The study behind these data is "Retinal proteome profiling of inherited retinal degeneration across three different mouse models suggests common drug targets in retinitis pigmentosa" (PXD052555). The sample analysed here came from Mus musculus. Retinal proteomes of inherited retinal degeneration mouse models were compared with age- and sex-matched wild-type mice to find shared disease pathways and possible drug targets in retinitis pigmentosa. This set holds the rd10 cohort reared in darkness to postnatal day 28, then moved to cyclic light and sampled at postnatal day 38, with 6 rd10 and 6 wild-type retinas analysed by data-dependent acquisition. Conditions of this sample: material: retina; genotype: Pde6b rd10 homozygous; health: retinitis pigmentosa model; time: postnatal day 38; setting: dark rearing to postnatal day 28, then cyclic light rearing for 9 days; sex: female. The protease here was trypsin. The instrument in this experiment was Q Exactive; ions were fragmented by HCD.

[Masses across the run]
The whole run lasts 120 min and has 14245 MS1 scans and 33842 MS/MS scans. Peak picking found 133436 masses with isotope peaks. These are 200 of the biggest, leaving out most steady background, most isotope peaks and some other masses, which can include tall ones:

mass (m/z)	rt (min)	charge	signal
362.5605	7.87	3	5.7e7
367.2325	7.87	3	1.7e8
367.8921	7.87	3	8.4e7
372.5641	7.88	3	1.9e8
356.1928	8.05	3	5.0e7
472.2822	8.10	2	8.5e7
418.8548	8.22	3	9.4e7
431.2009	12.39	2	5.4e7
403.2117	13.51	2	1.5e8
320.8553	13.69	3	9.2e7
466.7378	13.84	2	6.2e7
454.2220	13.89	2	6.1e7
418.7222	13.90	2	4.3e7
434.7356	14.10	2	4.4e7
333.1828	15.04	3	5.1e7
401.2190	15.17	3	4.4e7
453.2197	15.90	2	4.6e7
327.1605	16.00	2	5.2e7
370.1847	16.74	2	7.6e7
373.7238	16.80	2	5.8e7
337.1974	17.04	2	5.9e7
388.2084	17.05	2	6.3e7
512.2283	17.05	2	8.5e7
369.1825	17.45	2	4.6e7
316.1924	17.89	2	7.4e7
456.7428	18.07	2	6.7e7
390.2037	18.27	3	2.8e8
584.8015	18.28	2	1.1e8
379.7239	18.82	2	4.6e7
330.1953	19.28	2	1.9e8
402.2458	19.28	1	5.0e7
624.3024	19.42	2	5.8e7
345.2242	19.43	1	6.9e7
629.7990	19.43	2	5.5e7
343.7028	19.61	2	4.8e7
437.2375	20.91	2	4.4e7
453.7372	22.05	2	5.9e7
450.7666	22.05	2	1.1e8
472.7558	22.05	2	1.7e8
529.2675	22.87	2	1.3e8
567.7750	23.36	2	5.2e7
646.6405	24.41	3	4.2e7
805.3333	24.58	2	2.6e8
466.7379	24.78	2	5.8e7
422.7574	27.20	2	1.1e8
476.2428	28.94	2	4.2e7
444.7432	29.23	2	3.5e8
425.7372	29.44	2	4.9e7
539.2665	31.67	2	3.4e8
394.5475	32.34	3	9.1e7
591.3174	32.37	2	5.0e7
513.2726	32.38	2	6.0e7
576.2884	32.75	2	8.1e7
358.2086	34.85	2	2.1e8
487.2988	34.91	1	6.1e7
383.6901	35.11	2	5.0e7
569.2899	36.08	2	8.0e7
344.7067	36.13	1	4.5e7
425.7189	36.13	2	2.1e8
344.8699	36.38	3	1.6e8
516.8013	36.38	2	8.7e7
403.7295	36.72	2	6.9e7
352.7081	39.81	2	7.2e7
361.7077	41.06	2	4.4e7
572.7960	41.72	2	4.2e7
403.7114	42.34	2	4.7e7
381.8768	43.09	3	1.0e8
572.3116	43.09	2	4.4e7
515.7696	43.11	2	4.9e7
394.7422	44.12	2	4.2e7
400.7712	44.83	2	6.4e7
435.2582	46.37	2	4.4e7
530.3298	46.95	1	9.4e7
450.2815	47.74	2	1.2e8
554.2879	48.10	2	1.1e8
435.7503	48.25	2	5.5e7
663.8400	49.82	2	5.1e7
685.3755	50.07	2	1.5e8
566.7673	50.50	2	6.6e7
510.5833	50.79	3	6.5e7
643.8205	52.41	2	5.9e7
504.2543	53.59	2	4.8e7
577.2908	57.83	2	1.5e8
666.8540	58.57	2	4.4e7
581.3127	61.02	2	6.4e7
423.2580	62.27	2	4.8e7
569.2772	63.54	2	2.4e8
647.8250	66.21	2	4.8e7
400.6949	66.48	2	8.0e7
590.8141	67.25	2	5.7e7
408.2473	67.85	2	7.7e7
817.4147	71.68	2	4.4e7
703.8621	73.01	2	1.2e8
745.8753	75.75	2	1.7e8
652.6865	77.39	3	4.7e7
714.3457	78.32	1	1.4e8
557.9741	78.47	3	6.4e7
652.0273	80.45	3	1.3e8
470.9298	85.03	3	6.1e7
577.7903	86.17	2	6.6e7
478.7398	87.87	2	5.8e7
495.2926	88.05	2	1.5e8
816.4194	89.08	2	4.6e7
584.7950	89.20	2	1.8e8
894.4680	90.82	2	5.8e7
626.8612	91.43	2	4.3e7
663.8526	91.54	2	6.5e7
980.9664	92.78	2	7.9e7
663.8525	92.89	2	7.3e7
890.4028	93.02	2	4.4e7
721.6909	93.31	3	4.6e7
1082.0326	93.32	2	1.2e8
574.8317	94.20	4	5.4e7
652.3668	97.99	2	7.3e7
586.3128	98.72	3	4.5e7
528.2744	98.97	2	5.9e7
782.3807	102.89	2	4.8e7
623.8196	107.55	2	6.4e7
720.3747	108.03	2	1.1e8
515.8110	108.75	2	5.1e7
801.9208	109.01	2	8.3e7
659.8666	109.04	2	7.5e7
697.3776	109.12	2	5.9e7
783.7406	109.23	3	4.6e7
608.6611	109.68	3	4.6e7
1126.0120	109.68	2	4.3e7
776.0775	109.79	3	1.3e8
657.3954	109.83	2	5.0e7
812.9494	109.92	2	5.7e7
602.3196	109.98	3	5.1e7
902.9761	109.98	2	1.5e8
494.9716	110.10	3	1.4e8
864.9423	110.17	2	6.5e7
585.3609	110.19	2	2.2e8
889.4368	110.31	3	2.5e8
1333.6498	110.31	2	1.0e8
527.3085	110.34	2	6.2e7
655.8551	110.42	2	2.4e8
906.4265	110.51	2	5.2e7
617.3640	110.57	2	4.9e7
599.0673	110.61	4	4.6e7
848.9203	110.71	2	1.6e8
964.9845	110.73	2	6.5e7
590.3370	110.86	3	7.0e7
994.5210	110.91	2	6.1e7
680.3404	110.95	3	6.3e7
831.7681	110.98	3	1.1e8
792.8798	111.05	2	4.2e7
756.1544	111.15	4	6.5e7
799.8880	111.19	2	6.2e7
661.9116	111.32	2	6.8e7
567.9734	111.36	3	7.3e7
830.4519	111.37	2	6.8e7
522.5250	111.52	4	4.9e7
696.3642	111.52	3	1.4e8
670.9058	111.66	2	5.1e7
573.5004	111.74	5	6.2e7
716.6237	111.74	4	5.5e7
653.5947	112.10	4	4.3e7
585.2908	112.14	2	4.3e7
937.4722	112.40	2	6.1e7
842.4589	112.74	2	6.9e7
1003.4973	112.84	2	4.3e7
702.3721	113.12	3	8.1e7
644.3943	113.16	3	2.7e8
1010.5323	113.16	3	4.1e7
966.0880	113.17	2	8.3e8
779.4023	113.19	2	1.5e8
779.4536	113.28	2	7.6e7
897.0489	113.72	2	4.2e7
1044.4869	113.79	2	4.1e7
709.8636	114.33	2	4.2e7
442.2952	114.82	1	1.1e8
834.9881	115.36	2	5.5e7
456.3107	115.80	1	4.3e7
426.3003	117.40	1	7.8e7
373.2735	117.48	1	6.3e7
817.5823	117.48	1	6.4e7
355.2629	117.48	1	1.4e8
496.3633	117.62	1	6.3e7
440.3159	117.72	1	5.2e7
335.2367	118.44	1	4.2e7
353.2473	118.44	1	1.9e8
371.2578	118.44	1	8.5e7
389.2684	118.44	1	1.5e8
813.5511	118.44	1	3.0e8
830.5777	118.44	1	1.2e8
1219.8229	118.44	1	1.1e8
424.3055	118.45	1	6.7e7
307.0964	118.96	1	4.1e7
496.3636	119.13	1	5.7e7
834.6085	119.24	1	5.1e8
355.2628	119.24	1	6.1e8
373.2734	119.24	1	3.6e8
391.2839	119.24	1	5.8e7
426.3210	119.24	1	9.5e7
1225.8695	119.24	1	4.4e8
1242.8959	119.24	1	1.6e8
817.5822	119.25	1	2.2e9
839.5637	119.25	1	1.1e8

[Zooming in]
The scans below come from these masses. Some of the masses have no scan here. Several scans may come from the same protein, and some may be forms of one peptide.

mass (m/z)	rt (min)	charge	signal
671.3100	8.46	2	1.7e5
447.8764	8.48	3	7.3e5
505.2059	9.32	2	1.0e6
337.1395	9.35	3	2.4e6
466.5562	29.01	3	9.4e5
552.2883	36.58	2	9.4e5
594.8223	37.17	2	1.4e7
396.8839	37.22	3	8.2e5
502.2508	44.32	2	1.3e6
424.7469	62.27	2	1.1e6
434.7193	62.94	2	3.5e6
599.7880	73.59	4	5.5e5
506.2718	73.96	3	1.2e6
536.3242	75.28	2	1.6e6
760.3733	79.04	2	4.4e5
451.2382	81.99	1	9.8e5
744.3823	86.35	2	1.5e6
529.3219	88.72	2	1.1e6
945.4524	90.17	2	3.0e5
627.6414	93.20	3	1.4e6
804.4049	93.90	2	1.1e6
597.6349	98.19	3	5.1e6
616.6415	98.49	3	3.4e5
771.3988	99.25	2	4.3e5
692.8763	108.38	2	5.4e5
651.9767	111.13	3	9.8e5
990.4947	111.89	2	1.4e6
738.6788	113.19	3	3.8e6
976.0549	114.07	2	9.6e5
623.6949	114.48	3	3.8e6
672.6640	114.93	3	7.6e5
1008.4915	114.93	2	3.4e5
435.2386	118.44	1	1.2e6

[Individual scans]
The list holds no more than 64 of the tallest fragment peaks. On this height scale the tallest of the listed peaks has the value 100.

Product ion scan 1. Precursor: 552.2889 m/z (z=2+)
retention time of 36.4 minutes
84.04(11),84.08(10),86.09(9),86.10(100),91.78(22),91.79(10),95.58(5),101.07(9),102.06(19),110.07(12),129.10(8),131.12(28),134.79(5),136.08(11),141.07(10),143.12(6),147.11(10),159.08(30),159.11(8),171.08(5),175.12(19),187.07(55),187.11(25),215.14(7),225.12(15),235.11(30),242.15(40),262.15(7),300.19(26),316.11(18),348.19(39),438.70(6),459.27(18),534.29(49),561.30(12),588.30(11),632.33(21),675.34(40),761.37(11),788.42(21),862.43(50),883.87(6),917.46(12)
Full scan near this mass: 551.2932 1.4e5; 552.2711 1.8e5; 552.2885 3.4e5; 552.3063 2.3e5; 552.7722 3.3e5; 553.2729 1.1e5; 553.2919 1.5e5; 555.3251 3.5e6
Best candidate: LQTEAGELSR (99%)
Source protein: Myosin-3 (Myh3, P13541)
Labelled peaks: y1+ 175.12, y2+ 262.15, y5+ 561.30, y6+ 632.33, y7+ 761.37, y8+ 862.43, b2+ 242.15, b2-NH3+ 225.12, imm E-H2O 84.04, imm L/I 86.10, imm Q 101.07, imm E 102.06
Likely interfering peptide: GEELSEANVR, charge 2, m/z 552.27; its peaks: b2+ 187.07, b3+ 316.11, y4+ 459.27, y6+ 675.34, y7+ 788.42

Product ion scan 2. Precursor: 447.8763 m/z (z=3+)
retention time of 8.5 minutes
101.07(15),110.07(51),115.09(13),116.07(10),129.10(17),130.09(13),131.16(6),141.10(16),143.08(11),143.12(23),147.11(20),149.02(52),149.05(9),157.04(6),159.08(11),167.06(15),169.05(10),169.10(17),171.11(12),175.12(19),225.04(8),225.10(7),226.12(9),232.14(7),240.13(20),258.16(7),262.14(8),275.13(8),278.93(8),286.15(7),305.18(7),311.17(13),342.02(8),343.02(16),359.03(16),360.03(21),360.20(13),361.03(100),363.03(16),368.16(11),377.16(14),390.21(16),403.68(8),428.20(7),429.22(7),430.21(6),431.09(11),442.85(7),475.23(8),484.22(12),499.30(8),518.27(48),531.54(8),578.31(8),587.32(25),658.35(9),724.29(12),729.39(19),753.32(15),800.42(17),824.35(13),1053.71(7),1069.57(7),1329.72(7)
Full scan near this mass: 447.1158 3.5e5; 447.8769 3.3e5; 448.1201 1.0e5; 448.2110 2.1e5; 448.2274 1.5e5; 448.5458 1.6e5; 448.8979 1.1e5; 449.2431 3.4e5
Best candidate: TGTHSPGDAAGSQR (85%)
Source protein: Cytochrome c oxidase subunit 4 isoform 2, mitochondrial (Cox4i2, Q91W29)
Labelled peaks: y1+ 175.12, y3+ 390.21, y5+ 518.27, b2+ 159.08, b5+ 484.22, b8+ 753.32, b8++ 377.16, b9+ 824.35, y2-NH3+ 286.15, y4-H2O+ 429.22, y4-NH3+ 430.21, b8-H2O++ 368.16, b9-H2O++ 403.68, imm Q 101.07, imm H 110.07

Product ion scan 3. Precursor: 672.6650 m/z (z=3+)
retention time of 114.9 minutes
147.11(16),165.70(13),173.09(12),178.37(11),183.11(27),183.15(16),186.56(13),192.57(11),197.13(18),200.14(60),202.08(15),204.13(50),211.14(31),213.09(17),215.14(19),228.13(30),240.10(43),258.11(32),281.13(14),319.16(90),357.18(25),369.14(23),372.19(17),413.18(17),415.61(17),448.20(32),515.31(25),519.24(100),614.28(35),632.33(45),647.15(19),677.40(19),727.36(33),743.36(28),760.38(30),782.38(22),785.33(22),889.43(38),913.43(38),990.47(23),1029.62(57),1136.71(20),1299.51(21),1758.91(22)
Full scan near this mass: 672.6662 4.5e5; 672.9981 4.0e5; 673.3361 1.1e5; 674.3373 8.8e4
Best candidate: NLEQEIADLTEQIAEN[Deamidated]GK (99%)
Source protein: Myosin-3 (Myh3, P13541)
Labelled peaks: y1+ 147.11, y2+ 204.13, y3+ 319.16, y4+ 448.20, y5+ 519.24, y6+ 632.33, y7+ 760.38, y8+ 889.43, y9+ 990.47, b2+ 228.13, b3+ 357.18, b5+ 614.28, b6+ 727.36, b8+ 913.43, y7-NH3+ 743.36, a2+ 200.14, internal-LT-H2O 197.13, internal-LT 215.14, internal-EQ-H2O 240.10, internal-EQ 258.11

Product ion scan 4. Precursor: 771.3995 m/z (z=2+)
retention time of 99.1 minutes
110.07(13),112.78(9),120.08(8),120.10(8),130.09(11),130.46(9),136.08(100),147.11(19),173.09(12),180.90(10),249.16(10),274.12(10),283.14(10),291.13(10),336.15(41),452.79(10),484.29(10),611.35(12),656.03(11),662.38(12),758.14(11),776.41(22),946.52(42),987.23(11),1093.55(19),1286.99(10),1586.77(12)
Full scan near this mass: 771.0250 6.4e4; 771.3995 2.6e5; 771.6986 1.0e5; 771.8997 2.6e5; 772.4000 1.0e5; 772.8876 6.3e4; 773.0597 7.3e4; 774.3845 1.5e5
Best candidate: TAYLM[Oxidation]GLNSSDLLK (99%)
Source protein: Myosin-3 (Myh3, P13541)
Labelled peaks: y1+ 147.11, y6+ 662.38, y7+ 776.41, y9+ 946.52, y10+ 1093.55, b2+ 173.09, b3+ 336.15, y1-NH3+ 130.09, imm Y 136.08

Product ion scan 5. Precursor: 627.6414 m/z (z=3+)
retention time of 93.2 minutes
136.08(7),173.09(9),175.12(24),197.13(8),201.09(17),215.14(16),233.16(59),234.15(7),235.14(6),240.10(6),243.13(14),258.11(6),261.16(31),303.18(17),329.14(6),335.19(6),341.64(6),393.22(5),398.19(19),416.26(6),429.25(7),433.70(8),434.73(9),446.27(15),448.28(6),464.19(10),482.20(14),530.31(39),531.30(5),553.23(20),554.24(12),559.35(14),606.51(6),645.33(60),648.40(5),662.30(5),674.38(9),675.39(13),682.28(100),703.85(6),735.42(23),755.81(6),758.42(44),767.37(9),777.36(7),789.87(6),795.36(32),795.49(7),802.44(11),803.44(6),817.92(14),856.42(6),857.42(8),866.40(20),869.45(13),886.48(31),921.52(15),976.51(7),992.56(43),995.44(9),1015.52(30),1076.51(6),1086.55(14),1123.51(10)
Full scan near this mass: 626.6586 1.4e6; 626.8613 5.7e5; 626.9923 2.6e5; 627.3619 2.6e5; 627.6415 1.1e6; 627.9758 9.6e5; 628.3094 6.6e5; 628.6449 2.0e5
Best candidate: HADSAAELAEQIDNLQR (99%)
Source protein: Myosin-3 (Myh3, P13541)
Labelled peaks: y1+ 175.12, y2+ 303.18, y3+ 416.26, y4+ 530.31, y5+ 645.33, y6+ 758.42, y7+ 886.48, y8+ 1015.52, y9+ 1086.55, b5+ 482.20, b6+ 553.23, b7+ 682.28, b7++ 341.64, b8+ 795.36, b8++ 398.19, b9+ 866.40, b9++ 433.70, b10+ 995.44, b11+ 1123.51, b15++ 789.87, y7-NH3+ 869.45, y7-H2O++ 434.73, b5-H2O+ 464.19, b8-H2O+ 777.36, a8+ 767.37, internal-AE-CO 173.09, internal-AE 201.09, internal-EL-CO 215.14, internal-EQ-H2O 240.10, internal-EL 243.13, internal-EQ 258.11, internal-AEQ 329.14

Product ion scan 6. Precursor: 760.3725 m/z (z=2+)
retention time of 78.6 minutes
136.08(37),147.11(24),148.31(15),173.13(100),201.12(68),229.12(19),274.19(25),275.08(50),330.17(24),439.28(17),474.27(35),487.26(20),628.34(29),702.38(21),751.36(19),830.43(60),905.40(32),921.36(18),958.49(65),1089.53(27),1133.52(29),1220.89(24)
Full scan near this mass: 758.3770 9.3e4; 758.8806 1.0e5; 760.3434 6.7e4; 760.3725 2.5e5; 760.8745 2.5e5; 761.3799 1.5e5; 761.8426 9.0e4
Best candidate: TVETMQGALDAEVR (99%)
Source protein: Myosin-3 (Myh3, P13541)
Labelled peaks: y2+ 274.19, y4+ 474.27, y6+ 702.38, y8+ 830.43, y9+ 958.49, y10+ 1089.53, b2+ 201.12, b3+ 330.17, a2+ 173.13, p-H2O++ 751.36, internal-VE 229.12

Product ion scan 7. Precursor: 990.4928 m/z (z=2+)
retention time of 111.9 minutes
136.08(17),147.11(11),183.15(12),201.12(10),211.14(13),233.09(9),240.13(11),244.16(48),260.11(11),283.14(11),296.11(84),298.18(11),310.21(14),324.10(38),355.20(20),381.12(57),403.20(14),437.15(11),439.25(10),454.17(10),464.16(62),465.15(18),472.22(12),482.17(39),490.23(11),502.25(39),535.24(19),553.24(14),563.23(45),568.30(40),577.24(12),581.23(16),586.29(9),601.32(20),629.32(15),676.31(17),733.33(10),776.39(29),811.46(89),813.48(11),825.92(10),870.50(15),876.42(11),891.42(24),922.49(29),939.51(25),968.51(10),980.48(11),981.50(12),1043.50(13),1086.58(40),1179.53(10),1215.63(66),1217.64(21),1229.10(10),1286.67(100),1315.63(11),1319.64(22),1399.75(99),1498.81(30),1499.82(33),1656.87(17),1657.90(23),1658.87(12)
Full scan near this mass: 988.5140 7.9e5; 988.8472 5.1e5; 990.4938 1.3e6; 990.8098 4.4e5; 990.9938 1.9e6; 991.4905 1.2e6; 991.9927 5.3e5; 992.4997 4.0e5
Best candidate: C[Carbamidomethyl]YGTVLAEFQPLVEEPK (99%)
Source protein: Albumin (Alb, P07724)
Labelled peaks: y1+ 147.11, y2+ 244.16, y4+ 502.25, y5+ 601.32, y7+ 811.46, y8+ 939.51, y9+ 1086.58, y10+ 1215.63, y11+ 1286.67, y12+ 1399.75, y13+ 1498.81, y15+ 1656.87, b2+ 324.10, b3+ 381.12, b4+ 482.17, b5+ 581.23, y3-H2O+ 355.20, y8-NH3+ 922.49, b4-H2O+ 464.16, b5-H2O+ 563.23, b6-H2O+ 676.31, a2+ 296.11, a4+ 454.17, a5+ 553.24, p-H2O++ 981.50, internal-PL-CO 183.15, internal-TV 201.12, internal-PL 211.14, internal-PLV 310.21, internal-PLVE 439.25, internal-PLVEE 568.30, imm Y 136.08, y13+ iso1 1499.82

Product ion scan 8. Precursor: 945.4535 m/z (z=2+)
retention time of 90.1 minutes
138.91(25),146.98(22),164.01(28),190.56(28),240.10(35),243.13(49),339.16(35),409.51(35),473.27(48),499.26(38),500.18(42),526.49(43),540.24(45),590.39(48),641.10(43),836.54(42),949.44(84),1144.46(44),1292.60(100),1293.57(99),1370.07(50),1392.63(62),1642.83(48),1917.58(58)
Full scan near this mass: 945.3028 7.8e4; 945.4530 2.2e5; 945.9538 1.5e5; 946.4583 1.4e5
Best candidate: LEQQVDDLESSLEQEK (90%)
Source protein: Myosin-3 (Myh3, P13541)
Labelled peaks: y8+ 949.44, y11+ 1292.60, b2+ 243.13, b4+ 499.26

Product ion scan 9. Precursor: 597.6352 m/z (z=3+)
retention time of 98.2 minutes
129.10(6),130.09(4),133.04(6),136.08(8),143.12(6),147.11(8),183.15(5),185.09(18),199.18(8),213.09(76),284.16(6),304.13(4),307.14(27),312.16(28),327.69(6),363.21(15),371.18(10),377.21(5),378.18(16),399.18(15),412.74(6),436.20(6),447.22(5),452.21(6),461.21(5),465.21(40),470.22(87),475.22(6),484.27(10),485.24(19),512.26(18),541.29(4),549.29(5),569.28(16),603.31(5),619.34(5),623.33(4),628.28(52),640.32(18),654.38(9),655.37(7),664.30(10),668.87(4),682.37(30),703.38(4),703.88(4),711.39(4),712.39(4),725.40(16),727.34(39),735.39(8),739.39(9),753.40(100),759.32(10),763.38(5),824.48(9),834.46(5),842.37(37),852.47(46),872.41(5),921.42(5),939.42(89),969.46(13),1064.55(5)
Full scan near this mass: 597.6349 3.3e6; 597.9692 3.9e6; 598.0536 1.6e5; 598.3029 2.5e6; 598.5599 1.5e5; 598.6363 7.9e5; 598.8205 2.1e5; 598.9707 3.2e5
Best candidate: GFGHIGIAVPDVYSAC[Carbamidomethyl]K (99%)
Source protein: Lactoylglutathione lyase (Glo1, Q9CPU0)
Labelled peaks: y1+ 147.11, y2+ 307.14, y3+ 378.18, y4+ 465.21, y5+ 628.28, y6+ 727.34, y7+ 842.37, y8+ 939.42, y8++ 470.22, y12++ 640.32, b4+ 399.18, b5+ 512.26, b6+ 569.28, b7+ 682.37, b8+ 753.40, b9+ 852.47, b11+ 1064.55, y1-H2O+ 129.10, y1-NH3+ 130.09, y8-H2O+ 921.42, y8-H2O++ 461.21, b8-H2O+ 735.39, b9-H2O+ 834.46, a4+ 371.18, a5+ 484.27, a6+ 541.29, a7+ 654.38, a8+ 725.40, a9+ 824.48, internal-PD-CO 185.09, internal-PD 213.09, internal-VPD 312.16, internal-PDVY 475.22, imm C(cam) 133.04, imm Y 136.08

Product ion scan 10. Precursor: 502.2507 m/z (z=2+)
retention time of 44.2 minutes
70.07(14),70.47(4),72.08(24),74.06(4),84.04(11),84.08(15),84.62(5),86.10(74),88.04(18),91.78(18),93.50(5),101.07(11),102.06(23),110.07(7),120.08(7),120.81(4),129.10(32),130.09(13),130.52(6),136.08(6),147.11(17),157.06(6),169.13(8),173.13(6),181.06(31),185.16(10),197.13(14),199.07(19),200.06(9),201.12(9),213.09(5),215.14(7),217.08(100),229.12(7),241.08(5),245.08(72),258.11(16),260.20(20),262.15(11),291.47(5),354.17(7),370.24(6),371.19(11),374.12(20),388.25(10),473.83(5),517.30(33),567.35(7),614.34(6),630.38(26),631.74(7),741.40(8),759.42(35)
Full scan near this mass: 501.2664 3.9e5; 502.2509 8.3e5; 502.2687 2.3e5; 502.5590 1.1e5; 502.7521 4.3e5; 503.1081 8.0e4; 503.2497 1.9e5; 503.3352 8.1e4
Best candidate: DEEIEQLK (50%) or DEEIEQIK (50%)
These differ only by I and L, which have the same mass.
Source protein: Myosin-3 (Myh3, P13541)
Labelled peaks under the best match: y1+ 147.11, y2+ 260.20, y3+ 388.25, y4+ 517.30, y5+ 630.38, y6+ 759.42, b2+ 245.08, b3+ 374.12, y1-H2O+ 129.10, y1-NH3+ 130.09, y3-H2O+ 370.24, a1+ 88.04, a2+ 217.08, internal-EQ 258.11, internal-IEQ 371.19, imm E-H2O 84.04, imm K-NH3 84.08, imm L/I 86.10, imm Q 101.07, imm E 102.06

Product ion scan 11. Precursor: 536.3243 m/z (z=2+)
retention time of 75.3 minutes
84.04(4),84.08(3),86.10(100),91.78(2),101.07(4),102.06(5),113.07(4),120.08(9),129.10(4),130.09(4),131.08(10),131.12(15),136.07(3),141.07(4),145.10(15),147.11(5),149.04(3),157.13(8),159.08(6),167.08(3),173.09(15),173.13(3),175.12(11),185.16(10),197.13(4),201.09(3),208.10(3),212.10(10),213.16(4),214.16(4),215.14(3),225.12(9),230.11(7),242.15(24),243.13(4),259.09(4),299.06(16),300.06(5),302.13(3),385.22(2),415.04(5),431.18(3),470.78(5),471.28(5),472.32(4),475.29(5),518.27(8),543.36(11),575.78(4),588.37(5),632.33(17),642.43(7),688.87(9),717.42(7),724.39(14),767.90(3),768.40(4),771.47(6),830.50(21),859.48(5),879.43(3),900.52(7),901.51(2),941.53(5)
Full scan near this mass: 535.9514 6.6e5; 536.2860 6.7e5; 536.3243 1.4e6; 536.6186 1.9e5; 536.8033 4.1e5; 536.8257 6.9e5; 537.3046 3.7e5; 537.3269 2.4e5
Best candidate: IQLELTQVK (98%)
Source protein: Myosin-3 (Myh3, P13541)
Labelled peaks: y1+ 147.11, y4+ 475.29, y5+ 588.37, y6+ 717.42, y7+ 830.50, b2+ 242.15, y1-H2O+ 129.10, y1-NH3+ 130.09, y8-NH3+ 941.53, y8-H2O++ 470.78, b2-NH3+ 225.12, a2+ 214.16, imm E-H2O 84.04, imm K-NH3 84.08, imm L/I 86.10, imm Q 101.07, imm E 102.06, y8-H2O++ iso1 471.28

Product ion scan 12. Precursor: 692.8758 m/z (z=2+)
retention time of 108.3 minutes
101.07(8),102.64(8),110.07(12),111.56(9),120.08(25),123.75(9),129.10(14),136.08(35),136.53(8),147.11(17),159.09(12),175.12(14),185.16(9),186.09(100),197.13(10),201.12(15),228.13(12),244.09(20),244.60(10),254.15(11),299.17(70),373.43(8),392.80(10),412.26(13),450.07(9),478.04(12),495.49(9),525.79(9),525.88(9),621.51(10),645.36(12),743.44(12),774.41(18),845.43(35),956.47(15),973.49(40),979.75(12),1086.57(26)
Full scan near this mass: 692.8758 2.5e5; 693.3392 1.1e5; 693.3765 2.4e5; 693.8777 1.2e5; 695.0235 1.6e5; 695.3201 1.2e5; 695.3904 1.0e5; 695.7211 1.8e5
Best candidate: ANLLQAEVEELR (99%)
Source protein: Myosin-3 (Myh3, P13541)
Labelled peaks: y1+ 175.12, y5+ 645.36, y6+ 774.41, y7+ 845.43, y8+ 973.49, y9+ 1086.57, b2+ 186.09, b3+ 299.17, b4+ 412.26, y8-NH3+ 956.47, internal-NL 228.13, imm Q 101.07

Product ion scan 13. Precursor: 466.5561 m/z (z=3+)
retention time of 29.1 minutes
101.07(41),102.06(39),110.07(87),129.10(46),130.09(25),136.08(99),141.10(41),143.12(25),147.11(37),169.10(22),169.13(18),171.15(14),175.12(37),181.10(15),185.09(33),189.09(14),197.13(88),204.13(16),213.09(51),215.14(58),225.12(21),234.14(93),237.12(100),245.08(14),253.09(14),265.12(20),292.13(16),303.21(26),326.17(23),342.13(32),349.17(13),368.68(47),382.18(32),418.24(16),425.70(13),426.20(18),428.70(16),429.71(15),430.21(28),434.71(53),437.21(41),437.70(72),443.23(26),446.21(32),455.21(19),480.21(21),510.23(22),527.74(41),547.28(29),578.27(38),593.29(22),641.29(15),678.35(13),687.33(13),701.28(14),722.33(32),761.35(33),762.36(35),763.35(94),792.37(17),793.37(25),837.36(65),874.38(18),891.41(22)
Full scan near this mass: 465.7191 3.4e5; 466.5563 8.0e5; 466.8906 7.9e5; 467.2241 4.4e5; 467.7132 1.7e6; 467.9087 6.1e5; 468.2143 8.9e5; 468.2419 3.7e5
Best candidate: ELTYQSEEDRK (99%)
Source protein: Myosin-3 (Myh3, P13541)
Labelled peaks: y1+ 147.11, y2+ 303.21, y3+ 418.24, y4+ 547.28, y6+ 763.35, y6++ 382.18, y7+ 891.41, y7++ 446.21, y8++ 527.74, y9++ 578.27, b6+ 722.33, y1-H2O+ 129.10, y1-NH3+ 130.09, y7-NH3+ 874.38, y7-H2O++ 437.21, y7-NH3++ 437.70, b2-H2O+ 225.12, b3-H2O+ 326.17, a1+ 102.06, a2+ 215.14, internal-TYQS 480.21, imm Q 101.07, imm Y 136.08

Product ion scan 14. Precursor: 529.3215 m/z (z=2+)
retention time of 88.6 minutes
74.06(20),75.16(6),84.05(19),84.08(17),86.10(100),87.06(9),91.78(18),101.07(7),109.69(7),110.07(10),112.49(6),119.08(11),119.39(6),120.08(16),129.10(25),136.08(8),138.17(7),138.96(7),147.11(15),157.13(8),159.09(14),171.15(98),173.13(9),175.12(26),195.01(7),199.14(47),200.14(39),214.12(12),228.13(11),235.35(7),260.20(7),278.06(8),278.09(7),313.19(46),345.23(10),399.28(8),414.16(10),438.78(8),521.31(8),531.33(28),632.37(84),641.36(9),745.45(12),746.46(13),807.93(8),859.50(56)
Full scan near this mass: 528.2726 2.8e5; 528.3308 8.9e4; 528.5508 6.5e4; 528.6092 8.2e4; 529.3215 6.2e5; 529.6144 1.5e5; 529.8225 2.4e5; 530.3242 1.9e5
Best candidate: VVNITSVLGR (99%)
Source protein: Retinol dehydrogenase 5 (Rdh5, O55240)
Labelled peaks: y1+ 175.12, y3+ 345.23, y5+ 531.33, y6+ 632.37, y7+ 745.45, y8+ 859.50, b2+ 199.14, b3+ 313.19, a2+ 171.15, internal-NI-CO 200.14, internal-VN 214.12, internal-NI 228.13, imm T 74.06, imm L/I 86.10, imm N 87.06

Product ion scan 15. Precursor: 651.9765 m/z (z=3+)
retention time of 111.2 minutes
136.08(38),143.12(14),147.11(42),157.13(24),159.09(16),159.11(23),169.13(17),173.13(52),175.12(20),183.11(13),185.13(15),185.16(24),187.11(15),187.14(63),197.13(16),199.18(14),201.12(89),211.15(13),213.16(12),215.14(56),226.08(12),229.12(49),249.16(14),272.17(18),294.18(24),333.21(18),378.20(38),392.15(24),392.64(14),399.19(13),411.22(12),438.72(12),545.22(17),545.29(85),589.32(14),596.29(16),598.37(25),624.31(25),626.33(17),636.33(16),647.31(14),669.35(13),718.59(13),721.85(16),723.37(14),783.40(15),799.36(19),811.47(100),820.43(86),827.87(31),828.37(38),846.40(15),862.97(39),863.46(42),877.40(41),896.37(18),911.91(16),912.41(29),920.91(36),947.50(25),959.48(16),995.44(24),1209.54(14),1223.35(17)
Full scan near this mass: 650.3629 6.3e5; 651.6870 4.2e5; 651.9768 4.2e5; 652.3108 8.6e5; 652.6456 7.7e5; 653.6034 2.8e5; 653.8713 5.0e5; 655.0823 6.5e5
Best candidate: ISVGSDADLVIWDPDSVK + a calcium ion in place of two protons (+37.947 Da) (site open) (90%)
Source protein: Dihydropyrimidinase-related protein 2 (Dpysl2, O08553)
Labelled peaks: y1+ 147.11, y3+ 333.21, y5+ 545.29, y7+ 846.40, y8+ 959.48, y14++ 799.36, y15++ 827.87, y16++ 877.40, y17++ 920.91, b2+ 201.12, b9+ 896.37, b10+ 995.44, y17-H2O++ 911.91, y17-NH3++ 912.41, b2-H2O+ 183.11, a2+ 173.13, internal-PDSV 399.19, imm W 159.09, y15++ iso1 828.37

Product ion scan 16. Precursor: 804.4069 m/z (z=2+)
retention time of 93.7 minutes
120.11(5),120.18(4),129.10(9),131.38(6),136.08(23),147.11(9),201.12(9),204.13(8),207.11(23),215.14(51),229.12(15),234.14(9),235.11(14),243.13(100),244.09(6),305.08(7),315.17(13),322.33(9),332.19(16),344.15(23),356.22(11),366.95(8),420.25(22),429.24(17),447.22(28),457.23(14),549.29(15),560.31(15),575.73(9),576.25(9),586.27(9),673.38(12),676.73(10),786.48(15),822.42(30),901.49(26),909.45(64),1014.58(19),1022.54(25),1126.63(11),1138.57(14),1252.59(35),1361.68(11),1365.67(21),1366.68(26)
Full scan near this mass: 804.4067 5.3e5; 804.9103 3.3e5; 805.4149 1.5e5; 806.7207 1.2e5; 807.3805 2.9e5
Best candidate: LEIDDLSSSVESVSK (99%)
Source protein: Myosin-3 (Myh3, P13541)
Labelled peaks: y1+ 147.11, y2+ 234.14, y4+ 420.25, y5+ 549.29, y8+ 822.42, y9+ 909.45, y10+ 1022.54, y12+ 1252.59, y13+ 1365.67, b2+ 243.13, b3+ 356.22, b5+ 586.27, y1-H2O+ 129.10, a2+ 215.14, internal-LS 201.12, internal-ID 229.12, internal-IDD 344.15, internal-IDDL 457.23, y13+ iso1 1366.68

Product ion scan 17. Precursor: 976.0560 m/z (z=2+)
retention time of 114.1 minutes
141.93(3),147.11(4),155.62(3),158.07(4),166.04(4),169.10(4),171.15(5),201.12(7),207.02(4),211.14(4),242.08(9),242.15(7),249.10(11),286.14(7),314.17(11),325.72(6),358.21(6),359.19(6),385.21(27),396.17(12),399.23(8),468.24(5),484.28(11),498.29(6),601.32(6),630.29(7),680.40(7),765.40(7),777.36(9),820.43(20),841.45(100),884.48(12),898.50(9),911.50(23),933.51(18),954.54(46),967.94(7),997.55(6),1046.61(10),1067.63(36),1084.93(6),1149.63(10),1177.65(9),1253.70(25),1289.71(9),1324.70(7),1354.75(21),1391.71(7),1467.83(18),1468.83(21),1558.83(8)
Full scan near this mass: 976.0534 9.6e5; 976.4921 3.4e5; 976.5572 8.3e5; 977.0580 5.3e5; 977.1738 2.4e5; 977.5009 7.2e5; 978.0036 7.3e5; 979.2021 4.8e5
Best candidate: VVDAVLTWILPRPAQSVS (90%)
Source protein: Retinol dehydrogenase 5 (Rdh5, O55240)
Labelled peaks: y8+ 841.45, y9+ 954.54, y10+ 1067.63, y11+ 1253.70, y12+ 1354.75, y13+ 1467.83, b3+ 314.17, b4+ 385.21, b5+ 484.28, b8+ 884.48, b7-H2O+ 680.40, a2+ 171.15, internal-LP 211.14, internal-VDA 286.14, internal-DAVL 399.23, y13+ iso1 1468.83

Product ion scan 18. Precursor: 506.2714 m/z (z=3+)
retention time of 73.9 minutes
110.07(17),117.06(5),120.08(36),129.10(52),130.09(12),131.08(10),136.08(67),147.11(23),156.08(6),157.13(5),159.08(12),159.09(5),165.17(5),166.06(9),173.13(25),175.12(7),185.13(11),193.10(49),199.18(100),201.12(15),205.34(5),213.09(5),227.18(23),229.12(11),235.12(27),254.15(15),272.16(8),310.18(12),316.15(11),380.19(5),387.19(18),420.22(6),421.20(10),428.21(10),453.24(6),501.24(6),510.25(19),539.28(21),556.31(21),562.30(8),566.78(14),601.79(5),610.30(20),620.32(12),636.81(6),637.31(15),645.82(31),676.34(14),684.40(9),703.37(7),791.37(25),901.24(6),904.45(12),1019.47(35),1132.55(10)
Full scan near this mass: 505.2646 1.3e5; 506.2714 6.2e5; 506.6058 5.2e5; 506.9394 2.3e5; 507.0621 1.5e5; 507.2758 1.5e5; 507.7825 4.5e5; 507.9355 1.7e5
Best candidate: LLASIDIDHTQYK (99%)
Source protein: Myosin-3 (Myh3, P13541)
Labelled peaks: y1+ 147.11, y2+ 310.18, y4+ 539.28, y5+ 676.34, y6+ 791.37, y7+ 904.45, y8+ 1019.47, y8++ 510.25, y9++ 566.78, y10++ 610.30, y11++ 645.82, b2+ 227.18, y1-H2O+ 129.10, y1-NH3+ 130.09, y3-NH3+ 421.20, y10-NH3++ 601.79, y11-H2O++ 636.81, y11-NH3++ 637.31, a2+ 199.18, internal-AS-CO 131.08, internal-LA-CO 157.13, internal-AS 159.08, internal-SI-CO 173.13, internal-LA 185.13, internal-SI 201.12, internal-ID 229.12, internal-LAS-H2O 254.15, internal-LAS 272.16, internal-SID 316.15, internal-ASID 387.19, imm H 110.07, imm Y 136.08

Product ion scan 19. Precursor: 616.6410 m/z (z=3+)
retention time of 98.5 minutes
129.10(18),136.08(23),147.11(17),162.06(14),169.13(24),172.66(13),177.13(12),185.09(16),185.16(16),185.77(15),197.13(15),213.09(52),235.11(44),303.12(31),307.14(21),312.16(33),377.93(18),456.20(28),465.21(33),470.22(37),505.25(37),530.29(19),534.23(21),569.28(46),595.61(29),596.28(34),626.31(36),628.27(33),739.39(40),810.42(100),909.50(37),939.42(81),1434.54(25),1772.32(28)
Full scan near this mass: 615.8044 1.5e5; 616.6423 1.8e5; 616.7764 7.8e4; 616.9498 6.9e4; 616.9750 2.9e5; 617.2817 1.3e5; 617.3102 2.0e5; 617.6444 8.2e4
Compared with scan 9, the neutral mass is about 57.02 Da heavier. Recurring here: that scan's y1+, y2+, y4+, y5+, y8+ and y8++. Moved by the same mass: that scan's b4+ to 456.20, b5+ to 569.28, b6+ to 626.31, b7+ to 739.39, b8+ to 810.42.
Best candidate: [Carbamidomethyl]-GFGHIGIAVPDVYSAC[Carbamidomethyl]K (55%) or GFGH[Carbamidomethyl]IGIAVPDVYSAC[Carbamidomethyl]K (15%)
Positional isomers that this scan does not fully resolve.
Source protein: Lactoylglutathione lyase (Glo1, Q9CPU0), if the peptide is right
Labelled peaks under the best match: y1+ 147.11, y2+ 307.14, y4+ 465.21, y5+ 628.27, y8+ 939.42, y8++ 470.22, b4+ 456.20, b5+ 569.28, b6+ 626.31, b7+ 739.39, b8+ 810.42, b9+ 909.50, y1-H2O+ 129.10, internal-VP-CO 169.13, internal-PD-CO 185.09, internal-VP 197.13, internal-PD 213.09, internal-VPD 312.16, imm Y 136.08

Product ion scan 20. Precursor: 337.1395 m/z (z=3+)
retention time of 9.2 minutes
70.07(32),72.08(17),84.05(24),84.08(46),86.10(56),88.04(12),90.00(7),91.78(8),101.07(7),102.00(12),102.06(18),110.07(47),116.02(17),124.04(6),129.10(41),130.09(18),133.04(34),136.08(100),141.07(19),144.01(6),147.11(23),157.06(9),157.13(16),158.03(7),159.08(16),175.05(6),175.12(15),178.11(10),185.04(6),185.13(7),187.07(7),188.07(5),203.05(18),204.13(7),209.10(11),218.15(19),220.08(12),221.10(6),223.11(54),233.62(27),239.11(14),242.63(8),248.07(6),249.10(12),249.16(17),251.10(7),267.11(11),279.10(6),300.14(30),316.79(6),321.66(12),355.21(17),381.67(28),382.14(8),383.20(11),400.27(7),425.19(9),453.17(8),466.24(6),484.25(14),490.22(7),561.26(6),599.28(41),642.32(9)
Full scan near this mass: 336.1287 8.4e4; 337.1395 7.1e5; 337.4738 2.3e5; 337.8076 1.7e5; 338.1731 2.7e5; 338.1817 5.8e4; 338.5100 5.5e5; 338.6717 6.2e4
Best candidate: C[Carbamidomethyl]SYDEHAK (99%)
Source protein: Albumin (Alb, P07724)
Labelled peaks: y1+ 147.11, y2+ 218.15, y3+ 355.21, y3++ 178.11, y4+ 484.25, y4++ 242.63, y5+ 599.28, y5++ 300.14, y6++ 381.67, y7++ 425.19, b2+ 248.07, y1-H2O+ 129.10, y1-NH3+ 130.09, y4-H2O+ 466.24, y4-H2O++ 233.62, a1+ 133.04, a2+ 220.08, internal-HA 209.10, internal-SY-CO 223.11, internal-EH-CO 239.11, internal-EH-H2O 249.10, internal-SY 251.10, internal-EH 267.11, internal-YD 279.10, internal-DEH 382.14, internal-DEHA 453.17, imm E-H2O 84.05, imm K-NH3 84.08, imm D 88.04, imm E 102.06, imm H 110.07, imm Y 136.08

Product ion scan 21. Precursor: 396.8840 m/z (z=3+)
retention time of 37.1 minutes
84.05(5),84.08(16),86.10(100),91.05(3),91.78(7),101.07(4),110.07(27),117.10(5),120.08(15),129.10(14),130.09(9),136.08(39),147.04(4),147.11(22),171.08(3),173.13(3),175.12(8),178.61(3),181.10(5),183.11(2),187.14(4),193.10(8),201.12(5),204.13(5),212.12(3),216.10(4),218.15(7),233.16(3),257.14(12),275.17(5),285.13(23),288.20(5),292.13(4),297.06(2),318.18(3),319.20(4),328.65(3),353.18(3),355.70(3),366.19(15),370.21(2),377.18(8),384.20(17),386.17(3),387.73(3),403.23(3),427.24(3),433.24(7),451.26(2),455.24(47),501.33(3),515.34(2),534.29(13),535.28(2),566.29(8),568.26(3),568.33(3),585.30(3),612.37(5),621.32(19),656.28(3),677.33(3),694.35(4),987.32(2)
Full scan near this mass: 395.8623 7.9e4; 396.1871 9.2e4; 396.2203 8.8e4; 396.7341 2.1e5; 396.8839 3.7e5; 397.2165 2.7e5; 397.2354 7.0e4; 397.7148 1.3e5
Best candidate: HFVALSTNTAK (99%)
Source protein: Glucose-6-phosphate isomerase (Gpi, P06745)
Labelled peaks: y1+ 147.11, y2+ 218.15, y3+ 319.20, y4+ 433.24, y5+ 534.29, y6+ 621.32, b2+ 285.13, b3+ 384.20, b4+ 455.24, y1-H2O+ 129.10, y1-NH3+ 130.09, y2-NH3+ 201.12, b3-H2O+ 366.19, a2+ 257.14, internal-TN 216.10, internal-FVA 318.18, imm K-NH3 84.08, imm L/I 86.10, imm H 110.07, imm F 120.08

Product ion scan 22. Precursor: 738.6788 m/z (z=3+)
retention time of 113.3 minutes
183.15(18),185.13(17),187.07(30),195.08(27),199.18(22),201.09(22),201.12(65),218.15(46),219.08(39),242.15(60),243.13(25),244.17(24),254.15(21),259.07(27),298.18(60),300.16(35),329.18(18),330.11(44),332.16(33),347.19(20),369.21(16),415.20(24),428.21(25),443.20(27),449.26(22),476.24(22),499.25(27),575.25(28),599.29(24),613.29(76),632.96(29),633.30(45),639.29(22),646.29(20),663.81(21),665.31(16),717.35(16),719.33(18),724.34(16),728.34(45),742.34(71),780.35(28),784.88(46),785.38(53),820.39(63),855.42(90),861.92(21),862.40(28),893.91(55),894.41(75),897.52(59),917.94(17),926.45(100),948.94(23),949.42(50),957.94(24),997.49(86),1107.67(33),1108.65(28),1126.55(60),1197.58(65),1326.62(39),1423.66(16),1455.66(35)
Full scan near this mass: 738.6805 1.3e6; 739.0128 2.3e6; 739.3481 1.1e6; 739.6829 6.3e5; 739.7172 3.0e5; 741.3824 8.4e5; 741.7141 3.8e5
Best candidate: ADIQM[Oxidation]ALEEAEAALEHEEAK (99%)
Source protein: Myosin-3 (Myh3, P13541)
Labelled peaks: y2+ 218.15, y3+ 347.19, y4+ 476.24, y5+ 613.29, y6+ 742.34, y7+ 855.42, y8+ 926.45, y9+ 997.49, y9++ 499.25, y10+ 1126.55, y11+ 1197.58, y11++ 599.29, y12+ 1326.62, y12++ 663.81, y13+ 1455.66, y13++ 728.34, y14++ 784.88, y15++ 820.39, y16++ 893.91, y17++ 957.94, b2+ 187.07, b3+ 300.16, b4+ 428.21, b5+ 575.25, b6+ 646.29, y2-NH3+ 201.12, y3-H2O+ 329.18, y13-H2O++ 719.33, y16-CH4SO++ 861.92, y17-H2O++ 948.94, y17-NH3++ 949.42, p-CH4SO+++ 717.35, internal-AL 185.13, internal-EA 201.09, internal-M[Oxidation]A 219.08, internal-IQ 242.15, internal-LE 243.13, internal-M[Oxidation]AL 332.16, y14++ iso1 785.38, y16++ iso1 894.41

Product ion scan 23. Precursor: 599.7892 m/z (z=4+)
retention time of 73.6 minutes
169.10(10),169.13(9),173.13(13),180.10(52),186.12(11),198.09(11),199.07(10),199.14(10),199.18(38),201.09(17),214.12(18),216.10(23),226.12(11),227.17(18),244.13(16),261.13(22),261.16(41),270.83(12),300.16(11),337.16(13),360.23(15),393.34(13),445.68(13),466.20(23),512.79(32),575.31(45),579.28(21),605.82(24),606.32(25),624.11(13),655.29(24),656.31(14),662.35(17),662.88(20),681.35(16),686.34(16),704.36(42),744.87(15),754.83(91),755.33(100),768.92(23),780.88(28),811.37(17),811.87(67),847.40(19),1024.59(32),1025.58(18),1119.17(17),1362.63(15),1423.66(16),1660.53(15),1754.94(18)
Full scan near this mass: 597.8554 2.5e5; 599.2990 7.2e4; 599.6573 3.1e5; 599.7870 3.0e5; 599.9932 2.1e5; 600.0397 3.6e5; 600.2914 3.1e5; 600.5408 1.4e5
Best candidate: AQHELEEAEERADIAESQVNK (99%)
Source protein: Myosin-3 (Myh3, P13541)
Labelled peaks: y2+ 261.16, y3+ 360.23, y5+ 575.31, y6+ 704.36, y13++ 744.87, b3+ 337.16, b4+ 466.20, b5+ 579.28, b13++ 754.83, b14++ 811.37, y2-NH3+ 244.13, y6-H2O+ 686.34, internal-ADI 300.16, b13++ iso1 755.33

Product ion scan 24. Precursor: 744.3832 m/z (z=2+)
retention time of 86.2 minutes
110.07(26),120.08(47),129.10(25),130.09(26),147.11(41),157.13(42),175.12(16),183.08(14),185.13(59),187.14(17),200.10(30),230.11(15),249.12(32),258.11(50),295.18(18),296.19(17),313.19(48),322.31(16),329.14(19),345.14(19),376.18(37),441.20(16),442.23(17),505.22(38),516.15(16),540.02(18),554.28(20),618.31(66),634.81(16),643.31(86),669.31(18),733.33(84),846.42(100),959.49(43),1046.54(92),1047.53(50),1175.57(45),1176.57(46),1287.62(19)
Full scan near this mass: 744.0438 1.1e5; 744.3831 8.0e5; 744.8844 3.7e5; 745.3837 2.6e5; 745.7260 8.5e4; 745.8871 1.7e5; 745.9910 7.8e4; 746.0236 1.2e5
Best candidate: LAQESILDLENDK (99%)
Source protein: Myosin-3 (Myh3, P13541)
Labelled peaks: y1+ 147.11, y3+ 376.18, y4+ 505.22, y5+ 618.31, y6+ 733.33, y7+ 846.42, y8+ 959.49, y9+ 1046.54, y10+ 1175.57, b2+ 185.13, b3+ 313.19, b4+ 442.23, y1-H2O+ 129.10, y1-NH3+ 130.09, y11-H2O++ 643.31, b3-H2O+ 295.18, a2+ 157.13, internal-AQ 200.10, internal-QE-CO 230.11, internal-QE 258.11, internal-AQE 329.14, internal-QES 345.14, y10+ iso1 1176.57

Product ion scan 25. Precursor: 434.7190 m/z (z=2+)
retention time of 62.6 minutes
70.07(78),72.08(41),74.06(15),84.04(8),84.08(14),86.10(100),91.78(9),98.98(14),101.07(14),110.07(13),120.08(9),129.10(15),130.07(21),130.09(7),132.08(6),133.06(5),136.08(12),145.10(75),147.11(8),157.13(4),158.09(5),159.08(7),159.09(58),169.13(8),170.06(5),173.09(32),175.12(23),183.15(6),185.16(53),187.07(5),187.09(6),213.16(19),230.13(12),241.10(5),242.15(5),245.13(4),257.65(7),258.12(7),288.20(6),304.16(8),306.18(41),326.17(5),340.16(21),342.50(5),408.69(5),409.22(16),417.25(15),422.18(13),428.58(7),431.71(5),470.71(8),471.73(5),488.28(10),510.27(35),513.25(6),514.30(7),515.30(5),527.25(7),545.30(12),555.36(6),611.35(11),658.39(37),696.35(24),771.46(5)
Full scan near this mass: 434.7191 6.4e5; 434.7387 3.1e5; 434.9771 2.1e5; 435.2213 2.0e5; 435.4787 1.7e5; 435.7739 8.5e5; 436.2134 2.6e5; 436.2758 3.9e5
Best candidate: TAWTFSR (95%)
Source protein: Lactoylglutathione lyase (Glo1, Q9CPU0)
Labelled peaks: y1+ 175.12, y3+ 409.22, y4+ 510.27, y5+ 696.35, b2+ 173.09, y1-NH3+ 158.09, y2-NH3+ 245.13, y5-NH3++ 340.16, a1+ 74.06, a2+ 145.10, imm F 120.08, imm W 159.09

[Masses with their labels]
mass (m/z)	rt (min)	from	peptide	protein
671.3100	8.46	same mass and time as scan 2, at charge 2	TGTHSPGDAAGSQR	Cox4i2
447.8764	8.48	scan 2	TGTHSPGDAAGSQR	Cox4i2
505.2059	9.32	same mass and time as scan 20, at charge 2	C[Carbamidomethyl]SYDEHAK	Alb
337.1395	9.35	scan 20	C[Carbamidomethyl]SYDEHAK	Alb
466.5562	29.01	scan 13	ELTYQSEEDRK	Myh3
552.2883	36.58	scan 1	LQTEAGELSR	Myh3
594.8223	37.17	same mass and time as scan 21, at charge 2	HFVALSTNTAK	Gpi
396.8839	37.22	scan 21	HFVALSTNTAK	Gpi
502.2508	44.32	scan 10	DEEIEQLK (I or L uncertain)	Myh3
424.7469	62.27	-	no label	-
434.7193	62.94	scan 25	TAWTFSR	Glo1
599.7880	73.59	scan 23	AQHELEEAEERADIAESQVNK	Myh3
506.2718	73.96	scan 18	LLASIDIDHTQYK	Myh3
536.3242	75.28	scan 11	IQLELTQVK	Myh3
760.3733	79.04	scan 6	TVETMQGALDAEVR	Myh3
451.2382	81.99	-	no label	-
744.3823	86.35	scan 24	LAQESILDLENDK	Myh3
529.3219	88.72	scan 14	VVNITSVLGR	Rdh5
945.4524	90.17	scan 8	LEQQVDDLESSLEQEK	Myh3
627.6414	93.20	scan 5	HADSAAELAEQIDNLQR	Myh3
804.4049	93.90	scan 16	LEIDDLSSSVESVSK	Myh3
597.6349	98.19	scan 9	GFGHIGIAVPDVYSAC[Carbamidomethyl]K	Glo1
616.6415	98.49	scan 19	[Carbamidomethyl]-GFGHIGIAVPDVYSAC[Carbamidomethyl]K (uncertain)	Glo1, if the peptide is right
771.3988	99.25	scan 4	TAYLM[Oxidation]GLNSSDLLK	Myh3
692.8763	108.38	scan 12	ANLLQAEVEELR	Myh3
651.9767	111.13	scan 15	ISVGSDADLVIWDPDSVK plus a calcium ion in place of two protons (+37.947 Da), site not determined	Dpysl2
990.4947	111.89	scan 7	C[Carbamidomethyl]YGTVLAEFQPLVEEPK	Alb
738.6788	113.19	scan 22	ADIQM[Oxidation]ALEEAEAALEHEEAK	Myh3
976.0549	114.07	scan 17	VVDAVLTWILPRPAQSVS	Rdh5
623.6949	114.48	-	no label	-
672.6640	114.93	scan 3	NLEQEIADLTEQIAEN[Deamidated]GK	Myh3
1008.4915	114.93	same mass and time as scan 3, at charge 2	NLEQEIADLTEQIAEN[Deamidated]GK	Myh3
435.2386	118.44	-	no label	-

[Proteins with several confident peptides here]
- Scans 1, 3, 4, 5, 6, 8, 10, 11, 12, 13, 16, 18, 22, 23 and 24: 15 peptides of Myosin-3 (Myh3, P13541). These scans cover residues 385-398, 746-758, 1028-1043, 1062-1074, 1197-1213, 1227-1241, 1281-1290, 1505-1522, 1539-1558, 1562-1570, 1581-1588, 1594-1607, 1679-1690, 1850-1860 and 1900-1920 of its 1940 residues.
- Scans 7 and 20: 2 peptides of Albumin (Alb, P07724). These scans cover residues 58-65 and 393-409 of its 608 residues.
- Scans 9 and 25: 2 peptides of Lactoylglutathione lyase (Glo1, Q9CPU0). These scans cover residues 89-95 and 124-140 of its 184 residues. Scan 19 may belong here too.
- Scans 14 and 17: 2 peptides of Retinol dehydrogenase 5 (Rdh5, O55240). These scans cover residues 158-167 and 301-318 of its 318 residues.